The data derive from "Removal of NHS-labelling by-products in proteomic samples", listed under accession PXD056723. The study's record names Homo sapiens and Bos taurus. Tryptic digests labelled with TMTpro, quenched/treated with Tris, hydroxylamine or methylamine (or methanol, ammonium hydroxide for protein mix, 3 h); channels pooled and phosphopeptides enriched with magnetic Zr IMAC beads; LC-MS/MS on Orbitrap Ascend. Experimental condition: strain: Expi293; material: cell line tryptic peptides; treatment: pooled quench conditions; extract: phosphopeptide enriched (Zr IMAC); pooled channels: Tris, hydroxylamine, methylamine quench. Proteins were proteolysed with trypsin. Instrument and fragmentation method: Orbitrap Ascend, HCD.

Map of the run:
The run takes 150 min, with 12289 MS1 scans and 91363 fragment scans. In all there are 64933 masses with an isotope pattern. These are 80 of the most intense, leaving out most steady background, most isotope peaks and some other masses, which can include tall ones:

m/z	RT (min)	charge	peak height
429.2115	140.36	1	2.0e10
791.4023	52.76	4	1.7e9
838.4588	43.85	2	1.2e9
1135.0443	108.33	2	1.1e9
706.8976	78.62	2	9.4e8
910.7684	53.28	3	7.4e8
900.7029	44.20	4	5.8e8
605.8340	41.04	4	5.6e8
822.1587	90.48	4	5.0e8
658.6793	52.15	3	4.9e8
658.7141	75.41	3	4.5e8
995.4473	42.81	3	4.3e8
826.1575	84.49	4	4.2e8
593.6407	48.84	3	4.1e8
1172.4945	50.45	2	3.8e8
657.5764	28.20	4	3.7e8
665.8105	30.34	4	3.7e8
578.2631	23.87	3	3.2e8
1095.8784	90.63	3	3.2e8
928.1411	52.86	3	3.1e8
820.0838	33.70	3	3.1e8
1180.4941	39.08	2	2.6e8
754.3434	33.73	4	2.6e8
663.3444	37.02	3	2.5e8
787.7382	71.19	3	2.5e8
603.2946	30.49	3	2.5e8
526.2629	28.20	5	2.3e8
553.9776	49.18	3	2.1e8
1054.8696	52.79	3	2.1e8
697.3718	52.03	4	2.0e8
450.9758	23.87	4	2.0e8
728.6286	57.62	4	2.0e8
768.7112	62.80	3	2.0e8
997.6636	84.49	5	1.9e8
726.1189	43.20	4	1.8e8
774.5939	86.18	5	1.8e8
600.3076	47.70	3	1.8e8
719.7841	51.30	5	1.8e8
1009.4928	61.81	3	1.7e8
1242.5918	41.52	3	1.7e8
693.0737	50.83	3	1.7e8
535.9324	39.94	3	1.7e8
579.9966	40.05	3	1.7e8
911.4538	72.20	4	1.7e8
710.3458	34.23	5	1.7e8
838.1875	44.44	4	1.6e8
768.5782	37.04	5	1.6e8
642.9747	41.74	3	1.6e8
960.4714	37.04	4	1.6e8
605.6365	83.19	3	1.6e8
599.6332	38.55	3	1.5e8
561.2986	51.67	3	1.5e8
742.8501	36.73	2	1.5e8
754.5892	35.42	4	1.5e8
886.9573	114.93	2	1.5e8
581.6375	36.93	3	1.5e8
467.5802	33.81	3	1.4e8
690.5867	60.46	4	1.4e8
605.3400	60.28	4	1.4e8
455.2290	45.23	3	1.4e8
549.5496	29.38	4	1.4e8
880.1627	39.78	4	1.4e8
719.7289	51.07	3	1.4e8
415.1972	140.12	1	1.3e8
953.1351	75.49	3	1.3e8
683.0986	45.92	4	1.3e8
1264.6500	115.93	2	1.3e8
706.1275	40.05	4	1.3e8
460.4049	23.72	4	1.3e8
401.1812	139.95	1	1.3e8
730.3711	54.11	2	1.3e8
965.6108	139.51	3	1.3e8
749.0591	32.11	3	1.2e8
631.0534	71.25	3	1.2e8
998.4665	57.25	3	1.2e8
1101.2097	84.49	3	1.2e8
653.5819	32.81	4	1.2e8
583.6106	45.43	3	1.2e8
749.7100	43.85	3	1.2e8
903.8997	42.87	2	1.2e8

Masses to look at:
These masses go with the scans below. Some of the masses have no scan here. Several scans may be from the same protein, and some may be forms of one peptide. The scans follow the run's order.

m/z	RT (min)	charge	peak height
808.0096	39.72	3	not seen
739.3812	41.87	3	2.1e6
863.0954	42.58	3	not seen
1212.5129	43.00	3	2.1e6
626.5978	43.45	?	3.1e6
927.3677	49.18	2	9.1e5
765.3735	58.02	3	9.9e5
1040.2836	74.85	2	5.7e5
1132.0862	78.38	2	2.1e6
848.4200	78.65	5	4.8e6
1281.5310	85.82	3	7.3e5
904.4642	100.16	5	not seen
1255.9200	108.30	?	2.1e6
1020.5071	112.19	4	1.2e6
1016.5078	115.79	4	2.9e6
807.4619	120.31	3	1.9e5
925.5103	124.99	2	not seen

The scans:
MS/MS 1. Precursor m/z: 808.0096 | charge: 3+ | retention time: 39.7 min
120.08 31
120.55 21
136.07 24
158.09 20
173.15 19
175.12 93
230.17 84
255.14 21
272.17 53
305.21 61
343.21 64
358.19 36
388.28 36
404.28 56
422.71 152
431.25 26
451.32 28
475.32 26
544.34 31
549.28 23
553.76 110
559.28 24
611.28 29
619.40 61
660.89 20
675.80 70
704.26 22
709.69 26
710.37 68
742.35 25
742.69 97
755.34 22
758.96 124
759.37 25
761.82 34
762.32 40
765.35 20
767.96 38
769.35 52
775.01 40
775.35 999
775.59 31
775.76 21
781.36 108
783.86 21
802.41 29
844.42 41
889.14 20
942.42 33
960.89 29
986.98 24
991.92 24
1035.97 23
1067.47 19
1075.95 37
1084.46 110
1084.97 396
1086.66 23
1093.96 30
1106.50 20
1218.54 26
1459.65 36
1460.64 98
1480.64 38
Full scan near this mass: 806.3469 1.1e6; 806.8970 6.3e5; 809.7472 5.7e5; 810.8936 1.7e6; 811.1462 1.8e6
Rank 1: [+304.2071]-VAS[+79.9663]EEGDEDFDERSEAPR [0.99]
Source protein: Chromodomain-helicase-DNA-binding protein 4 (CHD4, Q14839)
Fragment annotation: 775.35 [p-H3PO4^3]; 422.71 [y7^2]; 553.76 [y9^2]; 175.12 [y1]; 675.80 [y11^2]; 343.21 [y3]; 305.21 [tag ion]; 404.28 [b1]; 272.17 [y2]; 844.42 [y7]; 762.32 [y13^2 iso1]; 1480.64 [b11-H3PO4]; 358.19 [y6^2]; 761.82 [y13^2]; 942.42 [y8-NH3]; 544.34 [b3-H3PO4]; 120.08 [Imm-F]; 960.89 [y17-H3PO4^2]; 611.28 [y10^2]; 802.41 [b5-H3PO4]; 1218.54 [b9-H3PO4]; 475.32 [b2]; 559.28 [y5]; 255.14 [y2-NH3]; 158.09 [y1-NH3]

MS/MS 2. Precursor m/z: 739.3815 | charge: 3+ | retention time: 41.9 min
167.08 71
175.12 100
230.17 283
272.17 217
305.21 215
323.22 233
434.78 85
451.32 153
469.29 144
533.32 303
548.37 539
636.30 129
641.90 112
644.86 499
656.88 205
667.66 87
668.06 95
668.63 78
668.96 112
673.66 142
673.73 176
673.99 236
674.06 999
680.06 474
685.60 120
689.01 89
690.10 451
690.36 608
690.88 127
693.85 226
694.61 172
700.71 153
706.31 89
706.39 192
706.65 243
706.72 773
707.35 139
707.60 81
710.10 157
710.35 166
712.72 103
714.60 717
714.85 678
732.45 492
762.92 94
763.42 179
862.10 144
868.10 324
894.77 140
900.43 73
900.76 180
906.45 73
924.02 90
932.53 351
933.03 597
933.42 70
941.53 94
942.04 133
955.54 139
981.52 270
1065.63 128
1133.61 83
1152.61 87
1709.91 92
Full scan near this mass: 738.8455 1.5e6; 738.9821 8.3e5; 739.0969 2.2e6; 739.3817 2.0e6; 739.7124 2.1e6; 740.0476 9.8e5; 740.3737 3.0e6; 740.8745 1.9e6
Rank 1: [+304.2071]-K[+304.2071]MS[+79.9663]QPGS[+79.9663]PSPK[+304.2071] [0.99]
Source protein: Chromodomain-helicase-DNA-binding protein 4 (CHD4, Q14839)
Fragment annotation: 706.72 [p-H3PO4^3]; 548.37 [y2]; 732.45 [y4]; 533.32 [b4-H3PO4^2]; 693.85 [b7-H3PO4^2]; 305.21 [tag ion]; 451.32 [y1]; 469.29 [b3-H3PO4^2]; 955.54 [y7-H3PO4]; 1065.63 [b4-H3PO4]; 434.78 [b2^2]

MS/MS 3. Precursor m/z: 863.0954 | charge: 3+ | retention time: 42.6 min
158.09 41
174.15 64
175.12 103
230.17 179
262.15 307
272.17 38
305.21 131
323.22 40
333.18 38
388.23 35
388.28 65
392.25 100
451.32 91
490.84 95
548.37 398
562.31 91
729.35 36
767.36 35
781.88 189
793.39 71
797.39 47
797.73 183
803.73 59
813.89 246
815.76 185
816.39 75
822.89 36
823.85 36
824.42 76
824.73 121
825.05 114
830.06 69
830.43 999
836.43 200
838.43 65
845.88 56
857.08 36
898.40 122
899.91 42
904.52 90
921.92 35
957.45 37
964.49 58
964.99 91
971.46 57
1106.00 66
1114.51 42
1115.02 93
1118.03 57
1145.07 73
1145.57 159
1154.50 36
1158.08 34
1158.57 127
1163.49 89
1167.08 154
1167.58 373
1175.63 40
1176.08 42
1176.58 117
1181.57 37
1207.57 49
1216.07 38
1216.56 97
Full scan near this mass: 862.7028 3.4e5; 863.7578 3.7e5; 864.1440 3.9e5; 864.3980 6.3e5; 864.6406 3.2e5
Rank 1: [+304.2071]-STS[+79.9663]GPRPGC[+57.0215]QPSSPC[+57.0215]VPK[+304.2071] [0.60]; alternatively [+304.2071]-ST[+79.9663]SGPRPGC[+57.0215]QPSSPC[+57.0215]VPK[+304.2071] [0.15]; alternatively [+304.2071]-S[+79.9663]TSGPRPGC[+57.0215]QPSSPC[+57.0215]VPK[+304.2071] [0.05]; alternatively something else [0.20]
Localization is not certain.
Source protein: TRAF-type zinc finger domain-containing protein 1 (TRAFD1, O14545)
Fragment annotation for the leading candidate: 830.43 [p-H3PO4^3]; 548.37 [y2]; 305.21 [tag ion]; 392.25 [b1]; 451.32 [y1]; 562.31 [b3-H3PO4]; 964.99 [y15^2 iso1]; 904.52 [y5]; 793.39 [b13-H3PO4^2]; 964.49 [y15^2]; 971.46 [b16-H3PO4^2]; 1175.63 [y8]; 857.08 [p-H2O^3]; 921.92 [b15-H3PO4^2]

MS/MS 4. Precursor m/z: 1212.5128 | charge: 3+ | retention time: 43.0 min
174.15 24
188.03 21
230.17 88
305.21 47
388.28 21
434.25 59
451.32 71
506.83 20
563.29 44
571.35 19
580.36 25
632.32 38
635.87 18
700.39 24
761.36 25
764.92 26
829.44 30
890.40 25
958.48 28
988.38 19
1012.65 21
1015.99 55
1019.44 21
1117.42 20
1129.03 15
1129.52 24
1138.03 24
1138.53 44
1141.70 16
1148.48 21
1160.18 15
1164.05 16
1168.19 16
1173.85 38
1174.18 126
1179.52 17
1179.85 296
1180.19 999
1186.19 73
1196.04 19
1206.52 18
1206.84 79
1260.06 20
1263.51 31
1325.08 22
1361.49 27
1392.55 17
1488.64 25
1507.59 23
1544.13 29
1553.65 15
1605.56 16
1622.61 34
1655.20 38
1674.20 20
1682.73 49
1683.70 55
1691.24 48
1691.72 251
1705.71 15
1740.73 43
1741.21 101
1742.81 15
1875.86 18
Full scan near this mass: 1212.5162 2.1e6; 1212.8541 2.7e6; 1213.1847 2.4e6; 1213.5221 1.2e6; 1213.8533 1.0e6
Rank 1: [+304.2071]-EES[+79.9663]EEEEDEDDEEEEEEEK[+304.2071]EK[+304.2071] [0.99]
Source protein: Protein DEK (DEK, P35659)
Fragment annotation: 1180.19 [p-H3PO4^3 iso1]; 1179.85 [p-H3PO4^3]; 1206.84 [p-NH3^3]; 451.32 [y1]; 434.25 [b1]; 1015.99 [y11^2]; 305.21 [tag ion]; 1138.53 [y13^2 iso1]; 563.29 [b2]; 632.32 [b3-H3PO4]; 1622.61 [b11-H3PO4]; 1263.51 [b8-H3PO4]; 829.44 [y8^2]; 1544.13 [b20-H3PO4^2]; 958.48 [y10^2]; 1361.49 [b8]; 764.92 [y7^2]; 761.36 [b4-H3PO4]; 580.36 [y2]; 890.40 [b5-H3PO4]; 700.39 [y6^2]; 1138.03 [y13^2]; 1129.52 [y13-NH3^2]; 1507.59 [b10-H3PO4]; 1148.48 [b7-H3PO4]; 1019.44 [b6-H3PO4]; 1012.65 [y3]; 1260.06 [y15^2]; 506.83 [y3^2]; 1117.42 [b6]; 988.38 [b5]; 571.35 [y4^2]; 635.87 [y5^2]; 1206.52 [p-H2O^3]; 1392.55 [b9-H3PO4]; 1605.56 [b10]; 1141.70 [y4]; 1129.03 [y13-H2O^2]

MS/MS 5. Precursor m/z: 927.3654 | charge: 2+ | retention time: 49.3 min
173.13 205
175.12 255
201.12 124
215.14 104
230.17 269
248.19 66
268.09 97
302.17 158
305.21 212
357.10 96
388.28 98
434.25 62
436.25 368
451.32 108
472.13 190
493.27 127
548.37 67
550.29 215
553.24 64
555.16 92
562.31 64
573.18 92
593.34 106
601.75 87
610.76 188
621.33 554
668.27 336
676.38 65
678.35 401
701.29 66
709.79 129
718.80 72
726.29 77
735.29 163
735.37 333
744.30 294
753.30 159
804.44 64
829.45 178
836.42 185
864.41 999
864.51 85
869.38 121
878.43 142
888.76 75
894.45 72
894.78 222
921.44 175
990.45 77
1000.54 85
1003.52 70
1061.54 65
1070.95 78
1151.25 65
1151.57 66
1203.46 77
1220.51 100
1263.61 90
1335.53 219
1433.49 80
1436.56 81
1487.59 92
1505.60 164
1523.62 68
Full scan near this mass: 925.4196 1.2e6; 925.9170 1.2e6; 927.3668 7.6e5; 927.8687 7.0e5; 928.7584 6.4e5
Rank 1: [+304.2071]-MGGAGGEGS[+79.9663]DDDTSLT [0.99]
Source protein: START domain-containing protein 10 (STARD10, Q9Y365)
Fragment annotation: 864.41 [b7]; 621.33 [b4]; 678.35 [b5]; 436.25 [b1]; 735.37 [b6]; 1335.53 [b12-H3PO4]; 550.29 [b3]; 305.21 [tag ion]; 173.13 [SL-CO internal]; 836.42 [a7]; 921.44 [b8]; 302.17 [y3-H2O]; 493.27 [b2]; 201.12 [SL internal]; 593.34 [a4]; 215.14 [y2-H2O]; 1220.51 [b11-H3PO4]; 1436.56 [b13-H3PO4]; 1433.49 [b12]; 990.45 [b9-H3PO4]; 1203.46 [b10]; 1523.62 [b14-H3PO4]

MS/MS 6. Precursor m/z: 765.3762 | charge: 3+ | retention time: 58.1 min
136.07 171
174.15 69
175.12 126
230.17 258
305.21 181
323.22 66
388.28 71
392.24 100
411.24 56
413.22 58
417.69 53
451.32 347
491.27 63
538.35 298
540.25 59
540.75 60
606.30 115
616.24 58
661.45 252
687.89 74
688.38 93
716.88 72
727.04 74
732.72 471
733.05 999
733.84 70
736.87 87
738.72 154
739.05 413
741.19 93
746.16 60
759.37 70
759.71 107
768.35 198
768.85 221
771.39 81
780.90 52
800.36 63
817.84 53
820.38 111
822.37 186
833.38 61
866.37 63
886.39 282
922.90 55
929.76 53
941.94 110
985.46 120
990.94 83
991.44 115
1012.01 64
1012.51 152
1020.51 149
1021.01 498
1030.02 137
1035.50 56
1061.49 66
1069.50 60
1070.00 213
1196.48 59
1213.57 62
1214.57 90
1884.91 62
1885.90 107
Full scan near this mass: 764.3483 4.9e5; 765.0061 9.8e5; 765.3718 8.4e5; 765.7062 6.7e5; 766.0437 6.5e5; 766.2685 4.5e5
Rank 1: [+304.2071]-ADDTDSQSWRS[+79.9663]PLK[+304.2071] [0.85]; alternatively something else [0.15]
Source protein: Isoform 8 of Filamin-B (FLNB, O75369-8)
Fragment annotation: 733.05 [p-H3PO4^3 iso1]; 732.72 [p-H3PO4^3]; 451.32 [y1]; 661.45 [y3]; 768.85 [b11-H3PO4^2 iso1]; 768.35 [b11-H3PO4^2]; 822.37 [b5]; 305.21 [tag ion]; 606.30 [b3]; 759.71 [p-H2O^3 iso1]; 688.38 [y9-H3PO4^2 iso1]; 736.87 [y9^2]; 687.89 [y9-H3PO4^2]; 733.84 [b10^2]; 759.37 [p-H2O^3]; 491.27 [b2]

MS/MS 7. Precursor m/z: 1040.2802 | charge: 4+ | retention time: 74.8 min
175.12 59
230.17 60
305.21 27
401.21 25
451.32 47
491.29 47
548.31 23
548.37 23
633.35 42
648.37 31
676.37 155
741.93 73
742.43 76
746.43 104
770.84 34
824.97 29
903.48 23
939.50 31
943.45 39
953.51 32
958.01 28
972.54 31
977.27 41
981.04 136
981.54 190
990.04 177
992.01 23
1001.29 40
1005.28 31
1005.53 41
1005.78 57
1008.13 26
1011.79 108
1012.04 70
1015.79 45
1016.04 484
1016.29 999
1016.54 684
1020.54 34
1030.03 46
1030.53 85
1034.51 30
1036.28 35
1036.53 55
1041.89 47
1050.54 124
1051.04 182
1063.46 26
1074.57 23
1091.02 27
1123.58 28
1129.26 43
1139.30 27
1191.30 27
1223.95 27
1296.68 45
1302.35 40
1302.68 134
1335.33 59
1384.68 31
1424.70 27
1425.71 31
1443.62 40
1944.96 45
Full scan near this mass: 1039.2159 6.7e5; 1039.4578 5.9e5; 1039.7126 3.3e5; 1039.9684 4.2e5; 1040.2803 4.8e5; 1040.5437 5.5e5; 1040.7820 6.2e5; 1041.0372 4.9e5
Rank 1: [+304.2071]-WGQPPSPTPVPRPPDADPNTPS[+79.9663]PK[+304.2071]PLEGRPER [0.85]; alternatively something else [0.15]
Source protein: Chromodomain-helicase-DNA-binding protein 4 (CHD4, Q14839)
Fragment annotation: 981.54 [y15-H3PO4^2 iso1]; 1051.04 [b17^2 iso1]; 676.37 [b3]; 981.04 [y15-H3PO4^2]; 1050.54 [b17^2]; 1030.53 [y15^2 iso1]; 742.43 [y10^2 iso1]; 741.93 [y10^2]; 175.12 [y1]; 491.29 [b1]; 1030.03 [y15^2]; 1944.96 [y14-NH3]; 1015.79 [p-H3PO4^4]; 953.51 [y8]; 648.37 [a3]; 939.50 [b6-H2O]; 824.97 [y12-H3PO4^2]; 305.21 [tag ion]; 401.21 [y3]; 548.31 [b2]

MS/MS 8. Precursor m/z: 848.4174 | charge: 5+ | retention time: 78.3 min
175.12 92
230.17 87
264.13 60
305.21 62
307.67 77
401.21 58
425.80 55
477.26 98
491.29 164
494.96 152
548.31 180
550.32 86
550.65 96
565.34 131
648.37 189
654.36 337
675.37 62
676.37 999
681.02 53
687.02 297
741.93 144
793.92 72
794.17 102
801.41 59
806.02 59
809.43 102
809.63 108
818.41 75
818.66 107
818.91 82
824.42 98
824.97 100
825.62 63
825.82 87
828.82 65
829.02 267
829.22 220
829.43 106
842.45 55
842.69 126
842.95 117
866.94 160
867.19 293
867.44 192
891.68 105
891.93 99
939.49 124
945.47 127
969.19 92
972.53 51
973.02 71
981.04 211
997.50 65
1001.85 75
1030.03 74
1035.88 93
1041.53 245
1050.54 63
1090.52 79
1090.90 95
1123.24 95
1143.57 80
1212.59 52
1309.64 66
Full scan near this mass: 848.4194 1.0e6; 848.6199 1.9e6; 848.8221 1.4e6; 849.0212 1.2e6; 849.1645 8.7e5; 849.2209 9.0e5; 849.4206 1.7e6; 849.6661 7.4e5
Against scan 7, this peptide measures about 79.96 Da heavier. Shared peaks include that scan's b1, b2, b3, y1, y3, y10^2 and y15^2. Moved by the same mass, divided by the ion's charge: that scan's b17^2 to 1090.52.
Rank 1: [+304.2071]-WGQPPS[+79.9663]PTPVPRPPDADPNTPS[+79.9663]PK[+304.2071]PLEGRPER [0.75]; alternatively [+304.2071]-WGQPPSPT[+79.9663]PVPRPPDADPNTPS[+79.9663]PK[+304.2071]PLEGRPER [0.10]; alternatively something else [0.15]
Localization is not certain.
Source protein: Chromodomain-helicase-DNA-binding protein 4 (CHD4, Q14839)
Fragment annotation for the leading candidate: 676.37 [b3]; 687.02 [y15^3]; 829.02 [p-H3PO4^5 iso1]; 1041.53 [b17-H3PO4^2]; 829.22 [p-H3PO4^5 iso2]; 981.04 [y15-H3PO4^2]; 648.37 [a3]; 548.31 [b2]; 491.29 [b1]; 494.96 [y10^3]; 741.93 [y10^2]; 939.49 [b6-H3PO4]; 829.43 [p-H3PO4^5 iso3]; 824.97 [y12-H3PO4^2]; 477.26 [y8^2]; 175.12 [y1]; 1090.52 [b17^2]; 307.67 [y5^2]; 1001.85 [y24^3]; 1030.03 [y15^2]; 828.82 [p-H3PO4^5]; 305.21 [tag ion]; 401.21 [y3]

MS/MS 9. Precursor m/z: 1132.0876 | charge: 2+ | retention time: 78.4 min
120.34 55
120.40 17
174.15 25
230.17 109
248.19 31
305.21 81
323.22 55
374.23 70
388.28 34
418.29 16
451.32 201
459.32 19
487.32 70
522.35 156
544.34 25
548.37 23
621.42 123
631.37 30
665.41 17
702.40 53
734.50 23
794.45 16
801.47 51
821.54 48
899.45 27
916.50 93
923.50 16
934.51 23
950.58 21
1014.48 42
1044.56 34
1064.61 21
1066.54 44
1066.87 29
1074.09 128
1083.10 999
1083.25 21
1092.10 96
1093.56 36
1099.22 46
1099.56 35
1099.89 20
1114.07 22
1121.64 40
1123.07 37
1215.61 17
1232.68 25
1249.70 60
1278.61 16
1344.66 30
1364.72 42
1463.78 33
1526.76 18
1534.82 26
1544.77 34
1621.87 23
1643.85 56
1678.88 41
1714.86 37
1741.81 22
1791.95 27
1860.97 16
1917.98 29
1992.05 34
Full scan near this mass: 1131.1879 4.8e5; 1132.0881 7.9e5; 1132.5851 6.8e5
Rank 1: [+304.2071]-S[+79.9663]IGSAVDQGNESIVAK[+304.2071] [0.99]
Source protein: Rac GTPase-activating protein 1 (RACGAP1, Q9H0H5)
Fragment annotation: 1083.10 [p-H3PO4^2]; 451.32 [y1]; 522.35 [y2]; 621.42 [y3]; 916.50 [b7-H3PO4]; 305.21 [tag ion]; 487.32 [b2-H3PO4]; 1249.70 [y9]; 1643.85 [b14-H3PO4]; 702.40 [b5-H3PO4]; 801.47 [b6-H3PO4]; 821.54 [y5]; 1364.72 [y10]; 1014.48 [b7]; 1678.88 [y14]; 1121.64 [y8]; 1123.07 [p-H2O^2]; 1714.86 [b15-H3PO4]; 1544.77 [b13-H3PO4]; 1044.56 [b8-H3PO4]; 1463.78 [y11]; 631.37 [b4-H3PO4]; 1344.66 [b11-H3PO4]; 1791.95 [y15]; 899.45 [b6]; 1534.82 [y12]; 544.34 [b3-H3PO4]; 1232.68 [y9-NH3]; 734.50 [y4]; 1621.87 [y13]; 1741.81 [b14]; 950.58 [y6]; 1064.61 [y7]; 1215.61 [b10-H3PO4]

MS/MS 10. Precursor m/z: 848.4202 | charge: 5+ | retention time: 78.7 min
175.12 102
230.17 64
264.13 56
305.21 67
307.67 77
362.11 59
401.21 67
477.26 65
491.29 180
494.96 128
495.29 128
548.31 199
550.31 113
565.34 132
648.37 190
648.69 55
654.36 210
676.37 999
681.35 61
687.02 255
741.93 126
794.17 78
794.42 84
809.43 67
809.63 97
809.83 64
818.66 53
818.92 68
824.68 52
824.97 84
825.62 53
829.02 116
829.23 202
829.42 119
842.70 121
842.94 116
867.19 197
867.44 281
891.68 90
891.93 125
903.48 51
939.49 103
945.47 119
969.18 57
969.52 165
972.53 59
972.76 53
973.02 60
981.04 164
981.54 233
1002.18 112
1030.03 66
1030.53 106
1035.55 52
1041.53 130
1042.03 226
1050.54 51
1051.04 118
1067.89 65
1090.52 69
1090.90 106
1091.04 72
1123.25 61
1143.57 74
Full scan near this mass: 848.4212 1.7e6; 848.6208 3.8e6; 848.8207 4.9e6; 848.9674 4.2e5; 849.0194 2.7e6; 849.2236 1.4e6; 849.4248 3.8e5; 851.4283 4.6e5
Relative to scan 7, this peptide measures about 79.97 Da heavier. Shared peaks include that scan's b1, b2, b3, y1, y3, y10^2 and y15^2. Shifted by that mass, divided by the ion's charge: that scan's b17^2 to 1090.52.
Rank 1: [+304.2071]-WGQPPS[+79.9663]PTPVPRPPDADPNTPS[+79.9663]PK[+304.2071]PLEGRPER [0.75]; alternatively [+304.2071]-WGQPPSPT[+79.9663]PVPRPPDADPNTPS[+79.9663]PK[+304.2071]PLEGRPER [0.10]; alternatively something else [0.15]
Localization is not certain.
Source protein: Chromodomain-helicase-DNA-binding protein 4 (CHD4, Q14839)
Fragment annotation for the leading candidate: 676.37 [b3]; 687.02 [y15^3]; 981.54 [y15-H3PO4^2 iso1]; 1042.03 [b17-H3PO4^2 iso1]; 548.31 [b2]; 648.37 [a3]; 491.29 [b1]; 981.04 [y15-H3PO4^2]; 1041.53 [b17-H3PO4^2]; 495.29 [y10^3 iso1]; 494.96 [y10^3]; 741.93 [y10^2]; 1030.53 [y15^2 iso1]; 939.49 [b6-H3PO4]; 175.12 [y1]; 824.97 [y12-H3PO4^2]; 307.67 [y5^2]; 1090.52 [b17^2]; 401.21 [y3]; 305.21 [tag ion]; 1030.03 [y15^2]; 477.26 [y8^2]; 362.11 [PPS[+79.9663] internal]

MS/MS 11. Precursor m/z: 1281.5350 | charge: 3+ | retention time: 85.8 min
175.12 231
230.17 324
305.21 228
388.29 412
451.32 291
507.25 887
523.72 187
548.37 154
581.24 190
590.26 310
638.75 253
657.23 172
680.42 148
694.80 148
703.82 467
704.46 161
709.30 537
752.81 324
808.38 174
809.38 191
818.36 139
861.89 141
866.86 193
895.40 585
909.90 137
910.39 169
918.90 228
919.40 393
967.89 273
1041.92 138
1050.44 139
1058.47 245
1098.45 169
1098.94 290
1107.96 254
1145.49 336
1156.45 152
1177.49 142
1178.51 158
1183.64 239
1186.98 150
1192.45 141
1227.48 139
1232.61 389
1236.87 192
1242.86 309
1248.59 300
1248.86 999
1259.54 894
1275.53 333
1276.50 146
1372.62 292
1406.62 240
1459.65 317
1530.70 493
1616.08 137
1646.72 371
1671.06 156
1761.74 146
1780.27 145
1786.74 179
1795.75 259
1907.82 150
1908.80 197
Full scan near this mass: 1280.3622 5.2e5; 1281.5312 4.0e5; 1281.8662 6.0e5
Rank 1: [+304.2071]-RSSS[+79.9663]EDDDLDVESDFDDASINSYSVSDGSTSR isolated at M+1 [0.35]; alternatively [+304.2071]-RS[+79.9663]SSEDDDLDVESDFDDASINSYSVSDGSTSR isolated at M+1 [0.30]; alternatively [+304.2071]-RSS[+79.9663]SEDDDLDVESDFDDASINSYSVSDGSTSR isolated at M+1 [0.30]
Localization is not certain.
Source protein: Chromodomain-helicase-DNA-binding protein 4 (CHD4, Q14839)
Fragment annotation for the leading candidate: 1259.54 [y12]; 507.25 [y5]; 895.40 [y9]; 709.30 [y7]; 1530.70 [y15]; 703.82 [b10-H3PO4^2]; 919.40 [b14-H3PO4^2 iso1]; 1145.49 [y11]; 1275.53 [p-NH3^3]; 752.81 [b10^2]; 1459.65 [y14]; 1372.62 [y13]; 1098.94 [b16^2]; 967.89 [b14^2]; 638.75 [b8^2]; 1058.47 [y10]; 1406.62 [b10-H3PO4]; 175.12 [y1]; 305.21 [tag ion]; 918.90 [b14-H3PO4^2]; 866.86 [b12^2]; 809.38 [y8 iso1]; 581.24 [b7^2]; 523.72 [b6^2]; 808.38 [y8]; 910.39 [b13^2]; 1178.51 [b8-H3PO4]; 1156.45 [b17^2]; 1907.82 [y18]; 1276.50 [b8]

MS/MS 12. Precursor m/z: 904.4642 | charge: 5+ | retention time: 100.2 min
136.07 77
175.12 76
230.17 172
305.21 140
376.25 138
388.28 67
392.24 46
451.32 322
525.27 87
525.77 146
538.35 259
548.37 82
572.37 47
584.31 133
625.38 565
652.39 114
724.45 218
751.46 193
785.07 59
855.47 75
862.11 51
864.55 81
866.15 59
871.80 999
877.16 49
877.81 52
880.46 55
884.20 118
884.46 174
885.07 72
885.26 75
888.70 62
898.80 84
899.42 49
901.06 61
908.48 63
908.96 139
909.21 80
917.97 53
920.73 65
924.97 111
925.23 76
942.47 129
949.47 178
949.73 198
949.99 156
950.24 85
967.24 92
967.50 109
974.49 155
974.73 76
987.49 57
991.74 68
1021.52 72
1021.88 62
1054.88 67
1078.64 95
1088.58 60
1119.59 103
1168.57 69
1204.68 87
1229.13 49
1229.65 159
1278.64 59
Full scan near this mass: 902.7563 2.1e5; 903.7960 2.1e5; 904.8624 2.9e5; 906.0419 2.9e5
Rank 1: [+304.2071]-SFLVIVDGS[+79.9663]PK[+304.2071]NDDGHK[+304.2071]TEQPDEEYVSSK[+304.2071] isolated at M+1 [0.75]; alternatively [+304.2071]-SFLVIVDGS[+79.9663]PK[+304.2071]N[+0.9840]DDGHK[+304.2071]TEQPDEEYVSSK[+304.2071] [0.05]; alternatively something else [0.20]
Either deamidation, or the instrument picked a heavier isotope.
Source protein: GDNF-inducible zinc finger protein 1 (GZF1, Q9H116)
Fragment annotation for the leading candidate: 625.38 [y3]; 451.32 [y1]; 538.35 [y2]; 724.45 [y4]; 751.46 [b4]; 305.21 [tag ion]; 652.39 [b3]; 1078.64 [b7]; 1204.68 [b9-H3PO4]; 864.55 [b5]; 136.07 [Imm-Y]; 392.24 [b1]

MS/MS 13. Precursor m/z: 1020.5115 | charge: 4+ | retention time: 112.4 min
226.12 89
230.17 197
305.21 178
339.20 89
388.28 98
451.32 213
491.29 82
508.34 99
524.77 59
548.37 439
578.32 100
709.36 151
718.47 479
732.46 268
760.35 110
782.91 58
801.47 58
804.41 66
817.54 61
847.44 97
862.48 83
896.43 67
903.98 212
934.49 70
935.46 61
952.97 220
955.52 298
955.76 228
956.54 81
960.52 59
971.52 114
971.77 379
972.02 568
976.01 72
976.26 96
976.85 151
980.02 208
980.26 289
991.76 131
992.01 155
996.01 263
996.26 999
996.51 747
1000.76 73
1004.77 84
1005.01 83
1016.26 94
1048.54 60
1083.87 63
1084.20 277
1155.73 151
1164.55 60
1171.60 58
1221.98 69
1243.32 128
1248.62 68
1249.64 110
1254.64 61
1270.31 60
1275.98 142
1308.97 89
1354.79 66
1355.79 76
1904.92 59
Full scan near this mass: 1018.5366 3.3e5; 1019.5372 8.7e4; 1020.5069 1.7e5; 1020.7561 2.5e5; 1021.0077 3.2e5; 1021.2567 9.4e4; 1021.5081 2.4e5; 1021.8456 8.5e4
Compared with scan 2, the neutral mass is about 1862.89 Da heavier. Shared peaks include scan 2's y1, y2 and y4.
Rank 1: [+304.2071]-WSMPELAEVEENK[+304.2071]K[+304.2071]M[+15.9949]S[+79.9663]QPGS[+79.9663]PSPK[+304.2071] [0.85]; alternatively something else [0.15]
Source protein: Chromodomain-helicase-DNA-binding protein 4 (CHD4, Q14839)
Fragment annotation: 996.26 [p-H3PO4^4 iso1]; 996.51 [p-H3PO4^4 iso2]; 548.37 [y2]; 732.46 [y4]; 996.01 [p-H3PO4^4]; 451.32 [y1]; 305.21 [tag ion]; 709.36 [b3]; 578.32 [b2]; 1016.26 [p-NH3^4]; 491.29 [b1]; 1248.62 [b8]; 935.46 [b5]; 1164.55 [y8-NH3]; 1048.54 [b6]; 1171.60 [y12-H2O^2]; 801.47 [y5-H3PO4]

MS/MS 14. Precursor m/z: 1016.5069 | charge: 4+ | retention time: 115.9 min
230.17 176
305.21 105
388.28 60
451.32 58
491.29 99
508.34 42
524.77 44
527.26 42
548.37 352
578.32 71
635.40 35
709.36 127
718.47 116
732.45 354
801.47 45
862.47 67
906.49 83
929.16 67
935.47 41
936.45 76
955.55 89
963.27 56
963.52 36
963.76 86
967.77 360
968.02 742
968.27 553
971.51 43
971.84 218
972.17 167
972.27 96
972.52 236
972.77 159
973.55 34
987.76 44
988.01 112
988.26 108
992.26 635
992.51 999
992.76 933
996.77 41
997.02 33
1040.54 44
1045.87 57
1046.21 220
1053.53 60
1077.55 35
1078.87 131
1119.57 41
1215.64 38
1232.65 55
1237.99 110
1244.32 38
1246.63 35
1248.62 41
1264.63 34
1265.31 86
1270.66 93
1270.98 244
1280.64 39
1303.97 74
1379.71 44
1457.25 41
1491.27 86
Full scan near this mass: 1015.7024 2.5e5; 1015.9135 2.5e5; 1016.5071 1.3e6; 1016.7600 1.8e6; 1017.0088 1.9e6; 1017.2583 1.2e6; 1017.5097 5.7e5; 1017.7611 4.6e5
Relative to scan 13, this peptide measures about 16.02 Da lighter. Recurring here: that scan's b1, b2, b3, b8, y1, y2 and y4.
Rank 1: [+304.2071]-WSMPELAEVEENK[+304.2071]K[+304.2071]MS[+79.9663]QPGS[+79.9663]PSPK[+304.2071] [0.99]
Source protein: Chromodomain-helicase-DNA-binding protein 4 (CHD4, Q14839)
Fragment annotation: 732.45 [y4]; 548.37 [y2]; 709.36 [b3]; 305.21 [tag ion]; 491.29 [b1]; 955.55 [y7-H3PO4]; 578.32 [b2]; 1053.53 [y7]; 451.32 [y1]; 801.47 [y5-H3PO4]; 527.26 [y7^2]; 1248.62 [b8]; 1119.57 [b7]; 635.40 [y3]

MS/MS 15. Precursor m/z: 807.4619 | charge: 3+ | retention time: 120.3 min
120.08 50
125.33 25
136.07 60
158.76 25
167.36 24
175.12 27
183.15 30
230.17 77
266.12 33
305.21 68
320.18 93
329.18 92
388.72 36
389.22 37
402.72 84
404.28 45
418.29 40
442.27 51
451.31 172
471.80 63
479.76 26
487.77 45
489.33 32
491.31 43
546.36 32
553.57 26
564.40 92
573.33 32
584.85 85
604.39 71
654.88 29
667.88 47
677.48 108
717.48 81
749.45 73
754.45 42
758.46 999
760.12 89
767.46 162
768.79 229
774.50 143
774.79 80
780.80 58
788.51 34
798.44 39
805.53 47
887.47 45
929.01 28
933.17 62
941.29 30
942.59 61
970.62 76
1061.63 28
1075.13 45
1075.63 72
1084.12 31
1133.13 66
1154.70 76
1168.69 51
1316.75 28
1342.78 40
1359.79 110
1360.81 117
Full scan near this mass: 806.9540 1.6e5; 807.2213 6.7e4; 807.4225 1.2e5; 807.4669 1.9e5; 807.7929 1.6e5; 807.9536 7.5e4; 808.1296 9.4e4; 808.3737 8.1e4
Rank 1: [+304.2071]-VSLLGPVTT[+79.9663]PEHQLLK[+304.2071] [0.85]; alternatively [+304.2071]-VSLLGPVT[+79.9663]TPEHQLLK[+304.2071] [0.15]
Localization is not certain.
Source protein: Rac GTPase-activating protein 1 (RACGAP1, Q9H0H5)
Fragment annotation for the leading candidate: 451.31 [y1]; 774.50 [b5]; 677.48 [y3]; 564.40 [y2]; 584.85 [y7^2]; 717.48 [b4]; 774.79 [p-H3PO4^3]; 970.62 [b7]; 1154.70 [b9-H3PO4]; 604.39 [b3]; 305.21 [tag ion]; 471.80 [y5^2]; 942.59 [y5]; 1168.69 [y7]; 805.53 [y4]; 404.28 [b1]; 491.31 [b2]; 788.51 [y4-NH3]

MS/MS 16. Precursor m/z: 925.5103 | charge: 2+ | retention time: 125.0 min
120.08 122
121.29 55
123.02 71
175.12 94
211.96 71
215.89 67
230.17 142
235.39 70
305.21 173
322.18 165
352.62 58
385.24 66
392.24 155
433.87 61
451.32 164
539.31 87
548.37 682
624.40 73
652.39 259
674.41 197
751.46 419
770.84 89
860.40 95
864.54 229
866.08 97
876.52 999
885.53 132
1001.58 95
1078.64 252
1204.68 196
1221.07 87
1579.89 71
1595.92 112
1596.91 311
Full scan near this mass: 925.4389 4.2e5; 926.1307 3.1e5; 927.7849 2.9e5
Rank 1: [+304.2071]-SFLVIVDGS[+79.9663]PK[+304.2071] [0.99]
Source protein: GDNF-inducible zinc finger protein 1 (GZF1, Q9H116)
Fragment annotation: 876.52 [p-H3PO4^2]; 548.37 [y2]; 751.46 [b4]; 652.39 [b3]; 1078.64 [b7]; 864.54 [b5]; 674.41 [y4-H3PO4]; 1204.68 [b9-H3PO4]; 305.21 [tag ion]; 451.32 [y1]; 392.24 [b1]; 120.08 [Imm-F]; 1001.58 [y7-H3PO4]; 539.31 [b2]; 624.40 [a3]

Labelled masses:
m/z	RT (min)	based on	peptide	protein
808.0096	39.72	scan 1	[+304.2071]-VAS[+79.9663]EEGDEDFDERSEAPR	CHD4
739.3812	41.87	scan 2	[+304.2071]-K[+304.2071]MS[+79.9663]QPGS[+79.9663]PSPK[+304.2071]	CHD4
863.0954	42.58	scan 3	[+304.2071]-STS[+79.9663]GPRPGC[+57.0215]QPSSPC[+57.0215]VPK[+304.2071] (site uncertain)	TRAFD1
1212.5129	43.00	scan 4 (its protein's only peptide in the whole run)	[+304.2071]-EES[+79.9663]EEEEDEDDEEEEEEEK[+304.2071]EK[+304.2071]	DEK (rests on one peptide)
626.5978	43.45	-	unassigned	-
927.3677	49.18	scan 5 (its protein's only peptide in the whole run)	[+304.2071]-MGGAGGEGS[+79.9663]DDDTSLT	STARD10 (rests on one peptide)
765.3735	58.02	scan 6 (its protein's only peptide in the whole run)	[+304.2071]-ADDTDSQSWRS[+79.9663]PLK[+304.2071]	FLNB (rests on one peptide)
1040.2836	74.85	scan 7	[+304.2071]-WGQPPSPTPVPRPPDADPNTPS[+79.9663]PK[+304.2071]PLEGRPER	CHD4
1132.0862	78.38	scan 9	[+304.2071]-S[+79.9663]IGSAVDQGNESIVAK[+304.2071]	RACGAP1
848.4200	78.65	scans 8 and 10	[+304.2071]-WGQPPS[+79.9663]PTPVPRPPDADPNTPS[+79.9663]PK[+304.2071]PLEGRPER (site uncertain)	CHD4
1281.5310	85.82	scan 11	[+304.2071]-RSSS[+79.9663]EDDDLDVESDFDDASINSYSVSDGSTSR isolated at M+1 (site uncertain)	CHD4
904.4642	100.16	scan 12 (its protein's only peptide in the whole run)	[+304.2071]-SFLVIVDGS[+79.9663]PK[+304.2071]NDDGHK[+304.2071]TEQPDEEYVSSK[+304.2071] isolated at M+1 (uncertain)	GZF1 (rests on one peptide)
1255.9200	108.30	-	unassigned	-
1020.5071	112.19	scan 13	[+304.2071]-WSMPELAEVEENK[+304.2071]K[+304.2071]M[+15.9949]S[+79.9663]QPGS[+79.9663]PSPK[+304.2071]	CHD4
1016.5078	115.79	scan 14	[+304.2071]-WSMPELAEVEENK[+304.2071]K[+304.2071]MS[+79.9663]QPGS[+79.9663]PSPK[+304.2071]	CHD4
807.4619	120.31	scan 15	[+304.2071]-VSLLGPVTT[+79.9663]PEHQLLK[+304.2071] (site uncertain)	RACGAP1
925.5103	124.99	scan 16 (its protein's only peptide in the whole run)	[+304.2071]-SFLVIVDGS[+79.9663]PK[+304.2071]	GZF1 (rests on one peptide)

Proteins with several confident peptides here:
- Scans 1, 2, 7, 8, 10, 11, 13 and 14: 5 peptides of Chromodomain-helicase-DNA-binding protein 4 (CHD4, Q14839). These scans cover residues 307-338, 510-541, 1368-1385 and 1516-1539 of its 1912 residues.
- Scans 9 and 15: 2 peptides of Rac GTPase-activating protein 1 (RACGAP1, Q9H0H5). These scans cover residues 203-218 and 572-587 of its 632 residues.
- Scans 12 and 16: 2 peptides of GDNF-inducible zinc finger protein 1 (GZF1, Q9H116). These scans cover residues 605-633 of its 711 residues.